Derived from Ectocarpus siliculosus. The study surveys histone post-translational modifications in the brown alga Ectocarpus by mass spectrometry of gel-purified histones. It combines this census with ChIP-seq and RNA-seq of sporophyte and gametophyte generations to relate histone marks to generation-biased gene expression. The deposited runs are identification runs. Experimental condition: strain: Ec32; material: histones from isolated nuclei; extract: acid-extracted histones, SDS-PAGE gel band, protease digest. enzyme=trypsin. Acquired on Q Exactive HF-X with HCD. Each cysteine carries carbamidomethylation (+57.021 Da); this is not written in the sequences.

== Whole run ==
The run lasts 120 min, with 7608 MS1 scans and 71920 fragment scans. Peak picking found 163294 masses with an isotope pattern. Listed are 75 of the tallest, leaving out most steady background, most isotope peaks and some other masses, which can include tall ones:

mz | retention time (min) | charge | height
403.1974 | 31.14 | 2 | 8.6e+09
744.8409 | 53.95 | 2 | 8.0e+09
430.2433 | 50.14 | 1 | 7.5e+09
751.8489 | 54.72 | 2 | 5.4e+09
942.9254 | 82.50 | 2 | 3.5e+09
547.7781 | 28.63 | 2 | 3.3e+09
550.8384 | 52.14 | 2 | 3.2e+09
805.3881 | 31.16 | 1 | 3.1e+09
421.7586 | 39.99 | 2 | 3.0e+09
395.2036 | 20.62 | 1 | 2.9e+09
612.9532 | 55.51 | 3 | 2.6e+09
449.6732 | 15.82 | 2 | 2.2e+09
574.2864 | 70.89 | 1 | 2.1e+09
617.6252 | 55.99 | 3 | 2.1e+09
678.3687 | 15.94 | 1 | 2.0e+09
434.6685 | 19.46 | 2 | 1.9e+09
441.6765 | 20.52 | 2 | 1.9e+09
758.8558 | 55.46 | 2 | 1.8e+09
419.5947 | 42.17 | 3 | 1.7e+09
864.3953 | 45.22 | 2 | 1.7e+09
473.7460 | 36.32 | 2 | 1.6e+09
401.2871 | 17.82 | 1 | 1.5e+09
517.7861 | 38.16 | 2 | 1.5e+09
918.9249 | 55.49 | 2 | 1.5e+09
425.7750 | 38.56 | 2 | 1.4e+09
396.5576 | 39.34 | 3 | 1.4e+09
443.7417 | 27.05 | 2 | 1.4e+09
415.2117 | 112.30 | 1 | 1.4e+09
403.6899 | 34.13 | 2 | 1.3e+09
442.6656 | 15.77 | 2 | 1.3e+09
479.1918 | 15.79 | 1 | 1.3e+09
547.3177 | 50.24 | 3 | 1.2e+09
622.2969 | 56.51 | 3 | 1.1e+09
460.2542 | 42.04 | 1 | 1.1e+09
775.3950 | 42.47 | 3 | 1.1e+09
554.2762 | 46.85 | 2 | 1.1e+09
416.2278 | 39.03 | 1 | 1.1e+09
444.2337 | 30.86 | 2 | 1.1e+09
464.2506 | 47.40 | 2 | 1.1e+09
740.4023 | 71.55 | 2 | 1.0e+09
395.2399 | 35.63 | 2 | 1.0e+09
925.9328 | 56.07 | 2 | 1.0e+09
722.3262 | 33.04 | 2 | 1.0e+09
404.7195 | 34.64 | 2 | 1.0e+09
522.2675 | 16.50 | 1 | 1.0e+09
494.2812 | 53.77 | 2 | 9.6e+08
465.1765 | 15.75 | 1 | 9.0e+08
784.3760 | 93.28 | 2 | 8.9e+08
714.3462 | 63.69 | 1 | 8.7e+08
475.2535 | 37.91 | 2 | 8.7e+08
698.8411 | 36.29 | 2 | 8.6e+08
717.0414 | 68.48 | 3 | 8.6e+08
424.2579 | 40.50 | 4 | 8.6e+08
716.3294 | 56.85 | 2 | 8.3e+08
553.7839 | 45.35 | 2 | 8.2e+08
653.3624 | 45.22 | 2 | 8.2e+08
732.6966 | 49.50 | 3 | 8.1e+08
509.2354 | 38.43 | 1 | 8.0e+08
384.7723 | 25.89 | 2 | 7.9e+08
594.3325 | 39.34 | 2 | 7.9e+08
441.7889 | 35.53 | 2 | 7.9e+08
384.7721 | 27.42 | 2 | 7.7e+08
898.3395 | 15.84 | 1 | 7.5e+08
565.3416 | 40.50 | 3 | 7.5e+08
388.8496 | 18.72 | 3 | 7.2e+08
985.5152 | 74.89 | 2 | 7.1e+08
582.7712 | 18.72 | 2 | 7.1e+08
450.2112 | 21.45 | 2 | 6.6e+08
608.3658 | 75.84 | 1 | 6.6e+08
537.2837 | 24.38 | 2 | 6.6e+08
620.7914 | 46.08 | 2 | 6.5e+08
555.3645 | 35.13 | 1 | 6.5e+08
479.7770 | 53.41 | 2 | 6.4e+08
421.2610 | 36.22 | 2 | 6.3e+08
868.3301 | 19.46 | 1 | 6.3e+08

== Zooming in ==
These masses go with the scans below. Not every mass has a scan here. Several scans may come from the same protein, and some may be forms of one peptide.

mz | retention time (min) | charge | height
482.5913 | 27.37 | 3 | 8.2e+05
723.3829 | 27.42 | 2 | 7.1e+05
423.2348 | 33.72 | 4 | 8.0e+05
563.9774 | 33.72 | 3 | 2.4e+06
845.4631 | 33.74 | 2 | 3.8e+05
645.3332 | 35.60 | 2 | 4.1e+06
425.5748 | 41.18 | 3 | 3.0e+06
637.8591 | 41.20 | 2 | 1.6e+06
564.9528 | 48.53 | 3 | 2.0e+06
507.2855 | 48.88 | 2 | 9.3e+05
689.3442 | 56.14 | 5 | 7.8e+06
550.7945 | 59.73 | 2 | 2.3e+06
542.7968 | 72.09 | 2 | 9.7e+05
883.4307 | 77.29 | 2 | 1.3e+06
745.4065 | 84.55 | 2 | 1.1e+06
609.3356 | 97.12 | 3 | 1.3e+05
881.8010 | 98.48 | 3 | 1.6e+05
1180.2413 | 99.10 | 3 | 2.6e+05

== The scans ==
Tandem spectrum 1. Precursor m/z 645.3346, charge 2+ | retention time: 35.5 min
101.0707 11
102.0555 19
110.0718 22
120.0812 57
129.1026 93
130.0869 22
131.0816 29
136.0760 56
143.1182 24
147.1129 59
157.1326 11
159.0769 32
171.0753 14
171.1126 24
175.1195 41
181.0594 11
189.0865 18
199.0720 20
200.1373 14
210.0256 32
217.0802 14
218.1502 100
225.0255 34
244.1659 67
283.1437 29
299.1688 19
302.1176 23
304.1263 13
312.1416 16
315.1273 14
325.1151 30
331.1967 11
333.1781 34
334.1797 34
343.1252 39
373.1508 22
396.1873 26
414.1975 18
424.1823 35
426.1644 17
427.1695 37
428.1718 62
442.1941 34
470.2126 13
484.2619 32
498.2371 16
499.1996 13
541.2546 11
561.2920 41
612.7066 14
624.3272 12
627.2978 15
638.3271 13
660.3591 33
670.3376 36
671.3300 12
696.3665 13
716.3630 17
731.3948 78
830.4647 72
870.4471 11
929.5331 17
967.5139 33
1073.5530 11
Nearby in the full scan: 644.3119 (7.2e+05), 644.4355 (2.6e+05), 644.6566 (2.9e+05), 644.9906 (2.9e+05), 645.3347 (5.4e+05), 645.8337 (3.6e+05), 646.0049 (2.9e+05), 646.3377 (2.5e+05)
Match: ESGSVVAVSTEPK (very high)
Protein: Uncharacterized protein (Esi_0163_0075, D7FM52)
Peak annotations: 129.1026 y1-H2O, 731.3948 y7, 830.4647 y8, 244.1659 y2, 147.1129 y1, 561.2920 y5, 343.1252 b4-H2O, 442.1941 b5-H2O, 660.3591 y6, 130.0869 y1-NH3, 199.0720 b2-H2O, 102.0555 a1, 189.0865 a2, 929.5331 y9, 217.0802 b2

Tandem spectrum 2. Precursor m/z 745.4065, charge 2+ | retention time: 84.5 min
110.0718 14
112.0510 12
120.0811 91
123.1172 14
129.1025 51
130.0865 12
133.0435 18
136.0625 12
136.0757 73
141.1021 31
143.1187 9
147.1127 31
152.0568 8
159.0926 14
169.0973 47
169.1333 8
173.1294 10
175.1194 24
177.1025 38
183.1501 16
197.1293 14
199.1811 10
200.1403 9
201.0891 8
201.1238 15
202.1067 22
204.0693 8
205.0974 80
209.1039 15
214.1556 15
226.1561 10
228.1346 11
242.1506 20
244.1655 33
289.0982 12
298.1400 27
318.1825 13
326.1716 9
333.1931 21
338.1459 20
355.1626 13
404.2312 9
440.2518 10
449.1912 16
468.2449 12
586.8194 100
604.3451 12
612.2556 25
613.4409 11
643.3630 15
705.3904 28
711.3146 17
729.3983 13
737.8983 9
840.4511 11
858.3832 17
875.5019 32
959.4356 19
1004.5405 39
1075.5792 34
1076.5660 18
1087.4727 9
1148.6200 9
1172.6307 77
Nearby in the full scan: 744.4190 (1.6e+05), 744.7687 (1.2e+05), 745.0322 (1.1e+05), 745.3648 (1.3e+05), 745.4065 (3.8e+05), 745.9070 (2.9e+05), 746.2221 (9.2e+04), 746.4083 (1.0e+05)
Match: GFLPAEGITSLAWK (very high)
Protein: Uncharacterized protein (Esi_0016_0019, D7FLH0)
Peak annotations: 586.8194 y11++, 120.0811 imm(F), 205.0974 b2, 1172.6307 y11, 129.1025 y1-H2O, 169.0973 internal PA, 1004.5405 y9, 177.1025 a2, 1075.5792 y10, 875.5019 y8, 141.1021 internal PA-CO, 147.1127 y1, 705.3904 y6, 298.1400 internal PAE, 333.1931 y2, 201.1238 internal SL, 643.3630 y12++, 159.0926 imm(W), 355.1626 internal PAEG, 318.1825 b3, 130.0865 y1-NH3, 468.2449 internal PAEGI, 604.3451 y5, 173.1294 internal SL-CO, 404.2312 y3, 201.0891 internal AE

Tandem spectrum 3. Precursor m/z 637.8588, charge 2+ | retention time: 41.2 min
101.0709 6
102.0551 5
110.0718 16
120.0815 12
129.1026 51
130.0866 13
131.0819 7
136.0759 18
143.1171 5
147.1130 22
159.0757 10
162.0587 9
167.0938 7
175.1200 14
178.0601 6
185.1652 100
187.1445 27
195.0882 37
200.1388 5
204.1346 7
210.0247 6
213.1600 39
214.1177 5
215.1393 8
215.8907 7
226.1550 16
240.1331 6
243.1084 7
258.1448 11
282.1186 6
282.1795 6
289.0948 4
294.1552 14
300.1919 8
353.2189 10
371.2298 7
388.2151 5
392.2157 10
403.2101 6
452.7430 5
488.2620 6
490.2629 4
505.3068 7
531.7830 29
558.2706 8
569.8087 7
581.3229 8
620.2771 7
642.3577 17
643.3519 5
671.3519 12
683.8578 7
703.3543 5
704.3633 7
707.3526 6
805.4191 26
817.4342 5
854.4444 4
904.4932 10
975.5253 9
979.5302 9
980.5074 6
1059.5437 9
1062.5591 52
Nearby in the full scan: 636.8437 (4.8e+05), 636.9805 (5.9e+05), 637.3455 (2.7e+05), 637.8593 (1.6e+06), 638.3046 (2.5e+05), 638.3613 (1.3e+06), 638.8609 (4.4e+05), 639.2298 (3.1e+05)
Match: LVSAVYHLSTGK (very high)
Protein: Uncharacterized protein (Esi_0016_0019, D7FLH0)
Peak annotations: 185.1652 a2, 1062.5591 y10, 129.1026 y1-H2O, 213.1600 b2, 531.7830 y10++, 805.4191 y7, 147.1130 y1, 136.0759 imm(Y), 642.3577 y6, 110.0718 imm(H), 130.0866 y1-NH3, 258.1448 internal VSA, 904.4932 y8, 392.2157 y4, 159.0757 internal SA, 353.2189 b4-H2O, 975.5253 y9, 581.3229 y11++, 300.1919 b3, 371.2298 b4, 204.1346 y2, 131.0819 internal SA-CO, 240.1331 internal VSA-H2O, 282.1795 b3-H2O, 403.2101 y7++, 488.2620 y9++, 452.7430 y8++

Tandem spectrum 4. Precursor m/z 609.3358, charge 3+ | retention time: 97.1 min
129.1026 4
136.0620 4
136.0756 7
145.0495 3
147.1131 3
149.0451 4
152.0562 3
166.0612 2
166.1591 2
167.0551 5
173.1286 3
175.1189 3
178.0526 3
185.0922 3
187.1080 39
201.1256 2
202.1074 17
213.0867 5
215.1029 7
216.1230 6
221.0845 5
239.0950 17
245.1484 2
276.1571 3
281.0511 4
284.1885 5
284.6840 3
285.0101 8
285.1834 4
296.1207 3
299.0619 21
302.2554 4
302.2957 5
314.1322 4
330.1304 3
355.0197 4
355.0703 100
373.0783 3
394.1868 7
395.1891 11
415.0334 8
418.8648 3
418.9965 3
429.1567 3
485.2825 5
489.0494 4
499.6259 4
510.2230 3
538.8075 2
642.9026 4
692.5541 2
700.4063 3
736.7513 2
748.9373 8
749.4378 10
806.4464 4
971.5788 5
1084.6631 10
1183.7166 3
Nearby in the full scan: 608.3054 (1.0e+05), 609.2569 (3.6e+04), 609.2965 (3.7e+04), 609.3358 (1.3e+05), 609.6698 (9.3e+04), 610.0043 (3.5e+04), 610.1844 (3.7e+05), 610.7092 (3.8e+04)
Match: DVDPDTVIEAIRLIEK (very high)
Protein: Plastid lipid-associated protein/fibrillin conserved domain-containing protein (Esi_0177_0019, D7FN82)
Peak annotations: 187.1080 a2, 1084.6631 y9, 749.4378 y13++ M+1, 748.9373 y13++, 215.1029 b2, 971.5788 y8, 129.1026 y1-H2O, 499.6259 y13+++, 642.9026 y11++, 806.4464 y14++, 314.1322 internal PDT, 147.1131 y1, 276.1571 y2, 330.1304 b3, 700.4063 y12++

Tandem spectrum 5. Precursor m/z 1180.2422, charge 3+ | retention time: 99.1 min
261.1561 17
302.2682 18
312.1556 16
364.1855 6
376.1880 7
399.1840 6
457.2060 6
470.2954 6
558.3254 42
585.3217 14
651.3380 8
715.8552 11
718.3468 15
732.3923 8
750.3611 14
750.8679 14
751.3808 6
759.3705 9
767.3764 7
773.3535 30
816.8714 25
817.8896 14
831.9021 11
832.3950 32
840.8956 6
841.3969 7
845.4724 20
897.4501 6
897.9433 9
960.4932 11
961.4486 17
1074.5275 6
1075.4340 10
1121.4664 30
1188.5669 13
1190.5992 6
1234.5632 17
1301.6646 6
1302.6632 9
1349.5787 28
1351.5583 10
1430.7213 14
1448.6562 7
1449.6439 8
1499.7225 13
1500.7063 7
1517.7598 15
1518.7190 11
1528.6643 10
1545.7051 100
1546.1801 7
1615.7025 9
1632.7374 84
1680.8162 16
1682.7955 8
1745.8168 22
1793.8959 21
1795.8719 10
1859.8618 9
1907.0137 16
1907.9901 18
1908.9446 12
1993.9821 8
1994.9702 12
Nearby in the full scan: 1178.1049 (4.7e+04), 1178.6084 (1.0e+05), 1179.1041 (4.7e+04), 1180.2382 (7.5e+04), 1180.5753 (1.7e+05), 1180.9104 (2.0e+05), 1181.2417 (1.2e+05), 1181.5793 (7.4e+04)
Match: KEVLDFIDGGNLESYLISPVDLCENCPSLNK (very high)
Protein: Uncharacterized protein (Esi_0016_0019, D7FLH0)
Peak annotations: 1545.7051 y13, 1632.7374 y14, 558.3254 y5, 832.3950 y7, 1121.4664 y9, 773.3535 y13++, 1349.5787 y11, 816.8714 y14++, 1745.8168 y15, 1793.8959 b16, 845.4724 b7, 1234.5632 y10, 961.4486 y8, 261.1561 y2, 1907.0137 b17, 312.1556 internal PVD, 1680.8162 b15, 718.3468 y6, 1517.7598 b14, 750.8679 b14-NH3++, 1430.7213 b13, 750.3611 b14-H2O++, 585.3217 b5, 1499.7225 b14-H2O, 1188.5669 b11, 1994.9702 b18 M+1, 960.4932 b8, 831.9021 b15-H2O++, 715.8552 b13++, 1528.6643 y13-NH3, 759.3705 b14++, 1615.7025 y14-NH3, 1302.6632 b12 M+1, 1993.9821 b18, 732.3923 b6, 651.3380 b12++, 1448.6562 y12, 841.3969 b15++ M+1, 1500.7063 b14-NH3, 376.1880 internal LDF, 1074.5275 b10, 840.8956 b15++, 1301.6646 b12, 470.2954 b4, 897.4501 b16++, 399.1840 internal SPVD, 364.1855 internal SYL

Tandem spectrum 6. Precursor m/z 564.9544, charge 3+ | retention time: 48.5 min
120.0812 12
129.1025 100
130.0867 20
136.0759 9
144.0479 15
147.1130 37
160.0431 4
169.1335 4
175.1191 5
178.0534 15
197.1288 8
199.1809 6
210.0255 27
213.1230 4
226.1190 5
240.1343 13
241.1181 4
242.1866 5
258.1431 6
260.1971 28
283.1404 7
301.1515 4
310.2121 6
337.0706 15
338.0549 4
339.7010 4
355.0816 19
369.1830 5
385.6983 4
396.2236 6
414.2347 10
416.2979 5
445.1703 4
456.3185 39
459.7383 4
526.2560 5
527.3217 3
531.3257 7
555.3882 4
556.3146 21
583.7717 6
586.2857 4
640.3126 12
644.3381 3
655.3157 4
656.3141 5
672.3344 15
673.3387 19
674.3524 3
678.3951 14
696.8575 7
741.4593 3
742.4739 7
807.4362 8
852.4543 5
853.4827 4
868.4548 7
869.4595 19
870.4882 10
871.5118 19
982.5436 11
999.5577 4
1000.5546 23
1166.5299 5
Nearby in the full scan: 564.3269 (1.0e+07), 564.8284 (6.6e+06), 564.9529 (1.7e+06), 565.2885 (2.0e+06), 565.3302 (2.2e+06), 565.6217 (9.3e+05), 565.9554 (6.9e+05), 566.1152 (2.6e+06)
Match: GDKIIDDEEFDRLK (very high)
Protein: Uncharacterized protein (Esi_0163_0075, D7FM52)
Peak annotations: 129.1025 y1-H2O, 147.1130 y1, 260.1971 y2, 130.0867 y1-NH3, 678.3951 y5, 640.3126 y10++, 120.0812 imm(F), 414.2347 b4, 807.4362 y6, 531.3257 y4, 696.8575 y11++, 283.1404 b3-H2O, 396.2236 b4-H2O, 583.7717 y9++, 242.1866 y2-H2O, 526.2560 y8++, 1166.5299 y9, 416.2979 y3, 339.7010 y5++, 459.7383 y7-H2O++, 301.1515 b3, 527.3217 b5
Probably co-isolated: KEEWVPVLK/2 at m/z 564.33, with 258.1431 b2, 456.3185 y4, 555.3882 y5, 672.3344 b5, 868.4548 b7, 999.5577 y8

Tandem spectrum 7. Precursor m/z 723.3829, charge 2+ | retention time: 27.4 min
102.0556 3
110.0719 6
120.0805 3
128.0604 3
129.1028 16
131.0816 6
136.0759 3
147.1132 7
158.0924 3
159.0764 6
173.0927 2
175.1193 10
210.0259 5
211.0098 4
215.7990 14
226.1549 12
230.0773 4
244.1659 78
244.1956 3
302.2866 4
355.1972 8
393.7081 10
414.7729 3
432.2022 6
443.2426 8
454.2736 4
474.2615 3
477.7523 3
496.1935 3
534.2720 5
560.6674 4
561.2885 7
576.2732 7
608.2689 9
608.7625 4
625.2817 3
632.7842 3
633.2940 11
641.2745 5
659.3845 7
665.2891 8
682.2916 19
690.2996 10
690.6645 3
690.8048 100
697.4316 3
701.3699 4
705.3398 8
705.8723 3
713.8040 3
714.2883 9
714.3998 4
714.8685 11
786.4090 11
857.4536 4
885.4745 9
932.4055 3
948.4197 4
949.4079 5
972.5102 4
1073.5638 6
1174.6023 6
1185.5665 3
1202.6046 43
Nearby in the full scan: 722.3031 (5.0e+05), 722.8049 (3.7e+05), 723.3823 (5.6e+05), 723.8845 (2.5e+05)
Relative to scan 1, this peptide measures about 156.10 Da heavier. Recurring here: that scan's y1, y2 and y5.
Match: RESGSVVAVSTEPK (moderate)
Protein: Uncharacterized protein (Esi_0163_0075, D7FM52), if the peptide is right
Peak annotations: 244.1659 y2, 1202.6046 b12, 129.1028 y1-H2O, 226.1549 y2-H2O, 714.8685 prec-NH3++, 786.4090 b8, 393.7081 b8++, 885.4745 b9, 355.1972 y3-H2O, 443.2426 b9++, 147.1132 y1, 561.2885 y5, 1174.6023 a12, 1073.5638 b11, 972.5102 b10, 102.0556 imm(E), 1185.5665 b12-NH3, 474.2615 y4, 477.7523 b10-H2O++

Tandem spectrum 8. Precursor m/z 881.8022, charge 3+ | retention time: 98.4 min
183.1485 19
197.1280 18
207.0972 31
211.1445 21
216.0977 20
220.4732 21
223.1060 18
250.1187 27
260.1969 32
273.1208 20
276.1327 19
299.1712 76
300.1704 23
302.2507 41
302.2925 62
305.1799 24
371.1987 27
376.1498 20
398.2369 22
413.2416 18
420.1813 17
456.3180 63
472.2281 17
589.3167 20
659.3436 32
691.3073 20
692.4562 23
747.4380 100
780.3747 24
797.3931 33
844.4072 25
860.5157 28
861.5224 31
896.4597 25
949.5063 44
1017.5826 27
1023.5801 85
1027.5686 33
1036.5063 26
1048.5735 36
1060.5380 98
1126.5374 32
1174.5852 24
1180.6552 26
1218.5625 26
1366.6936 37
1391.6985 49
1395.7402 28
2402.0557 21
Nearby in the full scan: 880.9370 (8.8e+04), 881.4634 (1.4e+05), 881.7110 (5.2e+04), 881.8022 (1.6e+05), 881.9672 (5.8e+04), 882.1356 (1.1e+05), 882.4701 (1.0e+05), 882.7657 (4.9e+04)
Match: AVQVFNPDYTITNGVYLGSFPVLK via the M+1 peak (high)
Protein: Plastid lipid-associated protein/fibrillin conserved domain-containing protein (Esi_0177_0019, D7FN82)
Peak annotations: 747.4380 y7, 1023.5801 y9, 299.1712 b3, 456.3180 y4, 659.3436 b6, 260.1969 y2, 861.5224 y8 M+1, 860.5157 y8, 398.2369 b4, 376.1498 internal PDY

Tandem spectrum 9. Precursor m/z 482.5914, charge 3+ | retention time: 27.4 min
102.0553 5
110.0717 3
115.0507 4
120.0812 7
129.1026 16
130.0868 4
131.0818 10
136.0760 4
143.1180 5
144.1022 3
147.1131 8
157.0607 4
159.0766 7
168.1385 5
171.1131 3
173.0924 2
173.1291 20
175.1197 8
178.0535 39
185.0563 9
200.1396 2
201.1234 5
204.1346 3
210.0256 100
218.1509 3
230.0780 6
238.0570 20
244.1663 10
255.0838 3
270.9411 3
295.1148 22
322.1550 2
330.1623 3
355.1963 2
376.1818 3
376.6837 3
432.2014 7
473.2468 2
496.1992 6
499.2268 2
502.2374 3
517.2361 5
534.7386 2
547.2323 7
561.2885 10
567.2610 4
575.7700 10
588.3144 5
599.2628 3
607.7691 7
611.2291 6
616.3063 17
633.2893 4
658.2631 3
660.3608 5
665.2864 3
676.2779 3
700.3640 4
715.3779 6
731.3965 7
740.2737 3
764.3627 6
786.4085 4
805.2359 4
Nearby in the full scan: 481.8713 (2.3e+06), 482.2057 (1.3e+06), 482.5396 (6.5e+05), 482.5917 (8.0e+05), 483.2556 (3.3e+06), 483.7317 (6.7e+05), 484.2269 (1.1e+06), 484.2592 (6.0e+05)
Compared with scan 1, this peptide measures about 156.10 Da heavier. Shared peaks include scan 1's y1, y2, y5, y6 and y7.
Match: RESGSVVAVSTEPK (very high)
Protein: Uncharacterized protein (Esi_0163_0075, D7FM52)
Peak annotations: 616.3063 b6, 129.1026 y1-H2O, 244.1663 y2, 561.2885 y5, 147.1131 y1, 731.3965 y7, 715.3779 b7, 102.0553 imm(E), 660.3608 y6, 517.2361 b5, 588.3144 a6, 130.0868 y1-NH3, 786.4085 b8, 499.2268 b5-H2O, 355.1963 y3-H2O

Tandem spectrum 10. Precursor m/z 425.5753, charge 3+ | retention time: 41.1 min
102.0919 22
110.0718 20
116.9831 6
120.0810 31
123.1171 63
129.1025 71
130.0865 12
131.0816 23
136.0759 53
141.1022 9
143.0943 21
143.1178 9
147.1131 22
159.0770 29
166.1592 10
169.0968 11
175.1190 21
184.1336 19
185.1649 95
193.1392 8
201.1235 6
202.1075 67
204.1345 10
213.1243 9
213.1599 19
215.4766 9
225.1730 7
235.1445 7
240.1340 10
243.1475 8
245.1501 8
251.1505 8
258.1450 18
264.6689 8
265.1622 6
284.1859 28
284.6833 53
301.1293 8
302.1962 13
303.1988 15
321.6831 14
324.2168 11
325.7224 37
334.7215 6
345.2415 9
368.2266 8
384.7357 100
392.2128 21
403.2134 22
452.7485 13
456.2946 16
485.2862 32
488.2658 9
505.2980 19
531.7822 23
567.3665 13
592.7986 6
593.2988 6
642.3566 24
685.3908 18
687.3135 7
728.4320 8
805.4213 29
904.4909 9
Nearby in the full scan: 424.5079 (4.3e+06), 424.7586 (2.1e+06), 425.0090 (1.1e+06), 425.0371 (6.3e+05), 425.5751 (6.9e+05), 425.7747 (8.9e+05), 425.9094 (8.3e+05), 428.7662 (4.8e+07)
The same neutral mass as scan 3, at another charge and at about the same time. Shared peaks include that scan's y4, y6, y7, y7++, y8, y8++, y9++ and y10++.
Match: LVSAVYHLSTGK (very high)
Protein: Uncharacterized protein (Esi_0016_0019, D7FLH0)
Peak annotations: 185.1649 a2, 129.1025 y1-H2O, 136.0759 imm(Y), 805.4213 y7, 642.3566 y6, 531.7822 y10++, 403.2134 y7++, 147.1131 y1, 392.2128 y4, 110.0718 imm(H), 505.2980 y5, 213.1599 b2, 258.1450 internal VSA, 321.6831 y6++, 452.7485 y8++, 130.0865 y1-NH3, 204.1345 y2, 240.1340 internal VSA-H2O, 488.2658 y9++, 904.4909 y8

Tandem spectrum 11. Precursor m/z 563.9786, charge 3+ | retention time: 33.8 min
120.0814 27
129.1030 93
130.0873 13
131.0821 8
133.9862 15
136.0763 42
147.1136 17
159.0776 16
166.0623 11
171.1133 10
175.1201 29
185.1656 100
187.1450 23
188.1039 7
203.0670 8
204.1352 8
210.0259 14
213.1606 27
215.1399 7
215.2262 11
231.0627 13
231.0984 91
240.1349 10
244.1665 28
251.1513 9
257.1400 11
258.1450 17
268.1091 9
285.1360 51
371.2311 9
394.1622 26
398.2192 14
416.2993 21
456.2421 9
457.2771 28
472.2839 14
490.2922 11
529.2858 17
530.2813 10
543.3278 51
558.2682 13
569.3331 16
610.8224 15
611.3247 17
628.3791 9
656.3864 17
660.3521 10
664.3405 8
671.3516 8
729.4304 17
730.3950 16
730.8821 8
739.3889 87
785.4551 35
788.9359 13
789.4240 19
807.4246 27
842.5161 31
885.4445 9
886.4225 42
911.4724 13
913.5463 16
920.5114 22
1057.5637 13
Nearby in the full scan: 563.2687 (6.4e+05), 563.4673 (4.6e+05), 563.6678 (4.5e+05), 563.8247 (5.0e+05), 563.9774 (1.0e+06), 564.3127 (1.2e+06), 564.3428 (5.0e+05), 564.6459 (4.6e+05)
Relative to scan 10, the neutral mass is about 415.21 Da heavier. Shared peaks include that scan's b2 and y1. Moved by the same mass, divided by the ion's charge: that scan's y4 to 807.4246 (y8 here), y5 to 920.5114 (y9 here), y6 to 1057.5637 (y10 here), y6++ to 529.2858 (y10++ here), y7++ to 610.8224 (y11++ here).
Match: LVSAVYHLSTGKEGTK (very high)
Protein: Uncharacterized protein (Esi_0016_0019, D7FLH0)
Peak annotations: 185.1656 a2, 129.1030 y1-H2O, 739.3889 y14++, 136.0763 imm(Y), 213.1606 b2, 807.4246 y8, 920.5114 y9, 789.4240 y8-H2O, 258.1450 internal VSA, 611.3247 y11++ M+1, 529.2858 y10++, 147.1136 y1, 730.3950 y14-H2O++, 610.8224 y11++, 130.0873 y1-NH3, 788.9359 y15++, 1057.5637 y10, 660.3521 y12++, 240.1349 internal VSA-H2O, 371.2311 b4, 730.8821 y14-NH3++
Probably co-isolated: FHITPDLRK/2 at m/z 563.82, with 285.1360 b2, 398.2192 b3, 416.2993 y3, 628.3791 y5, 729.4304 y6, 842.5161 y7

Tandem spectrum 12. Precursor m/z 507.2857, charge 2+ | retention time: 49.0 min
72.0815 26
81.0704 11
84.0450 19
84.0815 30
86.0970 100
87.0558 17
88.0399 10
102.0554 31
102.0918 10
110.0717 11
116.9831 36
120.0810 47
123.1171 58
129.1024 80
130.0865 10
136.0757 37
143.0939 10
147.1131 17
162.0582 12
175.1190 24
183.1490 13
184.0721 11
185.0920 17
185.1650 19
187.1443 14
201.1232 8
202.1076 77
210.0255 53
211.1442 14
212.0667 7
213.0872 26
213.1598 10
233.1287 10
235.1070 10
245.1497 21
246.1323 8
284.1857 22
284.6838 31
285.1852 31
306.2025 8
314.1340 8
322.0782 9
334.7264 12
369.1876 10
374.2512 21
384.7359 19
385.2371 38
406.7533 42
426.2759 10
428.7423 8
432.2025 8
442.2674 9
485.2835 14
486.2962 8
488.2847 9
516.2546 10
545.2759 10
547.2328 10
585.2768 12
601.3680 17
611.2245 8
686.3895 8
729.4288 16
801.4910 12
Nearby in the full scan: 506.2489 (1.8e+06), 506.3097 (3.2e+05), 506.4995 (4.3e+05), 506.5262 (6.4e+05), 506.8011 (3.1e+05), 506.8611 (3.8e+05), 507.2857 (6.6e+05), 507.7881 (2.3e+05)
Match: PDTVIEAIR (low)
Protein: Plastid lipid-associated protein/fibrillin conserved domain-containing protein (Esi_0177_0019, D7FN82), if the peptide is right
Peak annotations: 86.0970 imm(L/I), 102.0554 imm(E), 213.0872 b2, 72.0815 imm(V), 175.1190 y1, 84.0450 imm(E-H2O), 601.3680 y5, 185.0920 a2, 801.4910 y7, 88.0399 imm(D), 488.2847 y4, 314.1340 b3

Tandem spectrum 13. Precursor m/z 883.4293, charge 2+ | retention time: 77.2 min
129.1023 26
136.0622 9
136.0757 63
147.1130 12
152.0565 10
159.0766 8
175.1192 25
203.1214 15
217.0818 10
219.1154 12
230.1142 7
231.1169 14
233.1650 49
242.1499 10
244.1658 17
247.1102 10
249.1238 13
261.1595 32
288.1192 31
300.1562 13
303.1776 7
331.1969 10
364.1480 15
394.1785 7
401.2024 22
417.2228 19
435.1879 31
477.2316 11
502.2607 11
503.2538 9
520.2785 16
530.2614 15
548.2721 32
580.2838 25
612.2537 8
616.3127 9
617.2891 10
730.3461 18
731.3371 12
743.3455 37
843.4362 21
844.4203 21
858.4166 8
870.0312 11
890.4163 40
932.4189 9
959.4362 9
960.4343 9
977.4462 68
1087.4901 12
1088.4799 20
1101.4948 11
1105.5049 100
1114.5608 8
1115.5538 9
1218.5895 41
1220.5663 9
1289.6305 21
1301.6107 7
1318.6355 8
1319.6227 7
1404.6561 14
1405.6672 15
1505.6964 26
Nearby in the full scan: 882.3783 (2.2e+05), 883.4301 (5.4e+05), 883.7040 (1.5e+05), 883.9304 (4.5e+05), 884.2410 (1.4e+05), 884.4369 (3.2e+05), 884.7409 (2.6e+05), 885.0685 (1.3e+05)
Match: IFTDAIQSFYYNQR (very high)
Protein: Uncharacterized protein (Esi_0163_0075, D7FM52)
Peak annotations: 1105.5049 y8, 977.4462 y7, 136.0757 imm(Y), 233.1650 a2, 1218.5895 y9, 890.4163 y6, 743.3455 y5, 261.1595 b2, 548.2721 b5, 435.1879 internal FTDA, 288.1192 internal TDA, 1505.6964 y12, 580.2838 y4, 175.1192 y1, 401.2024 internal TDAI, 1289.6305 y10, 1088.4799 y8-NH3, 417.2228 y3, 520.2785 a5, 530.2614 b5-H2O, 1405.6672 y11 M+1, 364.1480 internal FTD, 1404.6561 y11, 249.1238 internal FT, 300.1562 internal DAI, 1087.4901 y8-H2O, 477.2316 b4, 217.0818 internal TD, 242.1499 internal IQ, 960.4343 y7-H2O M+1, 959.4362 y7-H2O, 303.1776 y2

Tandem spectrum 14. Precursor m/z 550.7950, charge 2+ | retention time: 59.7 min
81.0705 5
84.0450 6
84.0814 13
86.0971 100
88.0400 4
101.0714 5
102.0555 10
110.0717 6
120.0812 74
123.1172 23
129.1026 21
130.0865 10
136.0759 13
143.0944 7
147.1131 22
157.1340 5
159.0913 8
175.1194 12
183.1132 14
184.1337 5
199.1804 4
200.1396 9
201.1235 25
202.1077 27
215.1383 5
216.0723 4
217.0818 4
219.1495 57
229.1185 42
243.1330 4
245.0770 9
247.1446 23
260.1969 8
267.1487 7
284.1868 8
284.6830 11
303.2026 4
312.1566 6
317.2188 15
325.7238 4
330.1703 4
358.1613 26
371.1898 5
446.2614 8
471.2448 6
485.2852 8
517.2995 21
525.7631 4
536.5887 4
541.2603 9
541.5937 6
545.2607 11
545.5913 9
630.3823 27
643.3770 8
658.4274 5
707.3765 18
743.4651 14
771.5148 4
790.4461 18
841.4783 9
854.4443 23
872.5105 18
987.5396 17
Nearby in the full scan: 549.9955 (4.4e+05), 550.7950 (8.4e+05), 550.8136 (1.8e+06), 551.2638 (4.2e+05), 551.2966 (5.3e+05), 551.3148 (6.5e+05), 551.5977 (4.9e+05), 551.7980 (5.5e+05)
Match: VFFGSM(ox)LGVK (high)
Protein: Uncharacterized protein (Esi_0163_0075, D7FM52)
Peak annotations: 86.0971 imm(L/I), 120.0812 imm(F), 219.1495 a2, 854.4443 y8, 247.1446 b2, 147.1131 y1, 129.1026 y1-H2O, 790.4461 y8-CH4SO, 707.3765 y7, 84.0814 imm(K-NH3), 130.0865 y1-NH3, 643.3770 y7-CH4SO, 303.2026 y3
Probably co-isolated: LDELLAEGIK/2 at m/z 550.81, with 229.1185 b2, 260.1969 y2, 317.2188 y3, 358.1613 b3, 446.2614 y4, 471.2448 b4, 517.2995 y5, 630.3823 y6, 743.4651 y7, 872.5105 y8, 987.5396 y9

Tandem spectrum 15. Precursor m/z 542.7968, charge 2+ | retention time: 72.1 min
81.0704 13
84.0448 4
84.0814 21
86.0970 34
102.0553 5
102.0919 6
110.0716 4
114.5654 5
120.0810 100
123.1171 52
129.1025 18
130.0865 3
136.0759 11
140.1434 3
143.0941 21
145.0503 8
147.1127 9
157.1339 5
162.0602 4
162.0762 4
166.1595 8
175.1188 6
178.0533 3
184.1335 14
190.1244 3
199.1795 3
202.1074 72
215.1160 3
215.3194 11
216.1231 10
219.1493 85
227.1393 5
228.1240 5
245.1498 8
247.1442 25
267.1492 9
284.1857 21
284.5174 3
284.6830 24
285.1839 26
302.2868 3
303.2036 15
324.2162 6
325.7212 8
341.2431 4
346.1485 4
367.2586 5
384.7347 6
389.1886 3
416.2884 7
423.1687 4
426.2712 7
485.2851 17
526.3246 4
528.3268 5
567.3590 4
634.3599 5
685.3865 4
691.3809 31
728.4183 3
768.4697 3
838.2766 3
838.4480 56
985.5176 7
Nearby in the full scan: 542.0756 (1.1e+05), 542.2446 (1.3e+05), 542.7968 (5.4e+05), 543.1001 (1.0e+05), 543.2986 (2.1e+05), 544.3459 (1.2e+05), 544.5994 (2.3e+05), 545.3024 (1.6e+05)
Compared with scan 14, this peptide measures about 16.00 Da lighter. Shared peaks include scan 14's b2, y1 and y3. Moved by the same mass: scan 14's y7 to 691.3809, y8 to 838.4480.
Match: VFFGSMLGVK (very high)
Protein: Uncharacterized protein (Esi_0163_0075, D7FM52)
Peak annotations: 120.0810 imm(F), 219.1493 a2, 838.4480 y8, 86.0970 imm(L/I), 691.3809 y7, 247.1442 b2, 84.0814 imm(K-NH3), 129.1025 y1-H2O, 303.2036 y3, 147.1127 y1, 416.2884 y4, 985.5176 y9, 634.3599 y6, 423.1687 internal FGSM, 130.0865 y1-NH3, 389.1886 internal GSML

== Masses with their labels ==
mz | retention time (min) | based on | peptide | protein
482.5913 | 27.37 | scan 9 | RESGSVVAVSTEPK | Uncharacterized protein (D7FM52)
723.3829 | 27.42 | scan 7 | RESGSVVAVSTEPK (uncertain) | Uncharacterized protein (D7FM52), if the peptide is right
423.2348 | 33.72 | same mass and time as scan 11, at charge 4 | LVSAVYHLSTGKEGTK | Uncharacterized protein (D7FLH0)
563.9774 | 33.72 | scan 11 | LVSAVYHLSTGKEGTK | Uncharacterized protein (D7FLH0)
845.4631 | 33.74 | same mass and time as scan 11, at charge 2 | LVSAVYHLSTGKEGTK | Uncharacterized protein (D7FLH0)
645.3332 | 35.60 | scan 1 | ESGSVVAVSTEPK | Uncharacterized protein (D7FM52)
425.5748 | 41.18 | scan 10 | LVSAVYHLSTGK | Uncharacterized protein (D7FLH0)
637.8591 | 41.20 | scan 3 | LVSAVYHLSTGK | Uncharacterized protein (D7FLH0)
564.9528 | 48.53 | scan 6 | GDKIIDDEEFDRLK | Uncharacterized protein (D7FM52)
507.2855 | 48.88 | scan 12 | PDTVIEAIR (uncertain) | Plastid lipid-associated protein/fibrillin conserved domain-containing protein (D7FN82), if the peptide is right
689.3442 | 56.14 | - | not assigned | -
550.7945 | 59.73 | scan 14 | VFFGSM(ox)LGVK | Uncharacterized protein (D7FM52)
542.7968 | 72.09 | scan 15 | VFFGSMLGVK | Uncharacterized protein (D7FM52)
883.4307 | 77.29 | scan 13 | IFTDAIQSFYYNQR | Uncharacterized protein (D7FM52)
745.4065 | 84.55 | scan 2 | GFLPAEGITSLAWK | Uncharacterized protein (D7FLH0)
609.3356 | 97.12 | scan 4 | DVDPDTVIEAIRLIEK | Plastid lipid-associated protein/fibrillin conserved domain-containing protein (D7FN82)
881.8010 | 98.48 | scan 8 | AVQVFNPDYTITNGVYLGSFPVLK via the M+1 peak | Plastid lipid-associated protein/fibrillin conserved domain-containing protein (D7FN82)
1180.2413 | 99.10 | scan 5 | KEVLDFIDGGNLESYLISPVDLCENCPSLNK | Uncharacterized protein (D7FLH0)

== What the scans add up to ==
- Scans 1, 6, 9, 13, 14 and 15: 5 peptides of Uncharacterized protein (Esi_0163_0075, D7FM52). These scans cover residues 127-140, 182-195, 199-212 and 306-315 of its 347 residues. Scan 7 may belong here too.
- Scans 2, 3, 5, 10 and 11: 4 peptides of Uncharacterized protein (Esi_0016_0019, D7FLH0). These scans cover residues 378-438 of its 446 residues.
- Scans 4 and 8: 2 peptides of Plastid lipid-associated protein/fibrillin conserved domain-containing protein (Esi_0177_0019, D7FN82). These scans cover residues 86-101 and 154-177 of its 246 residues. Scan 12 may belong here too.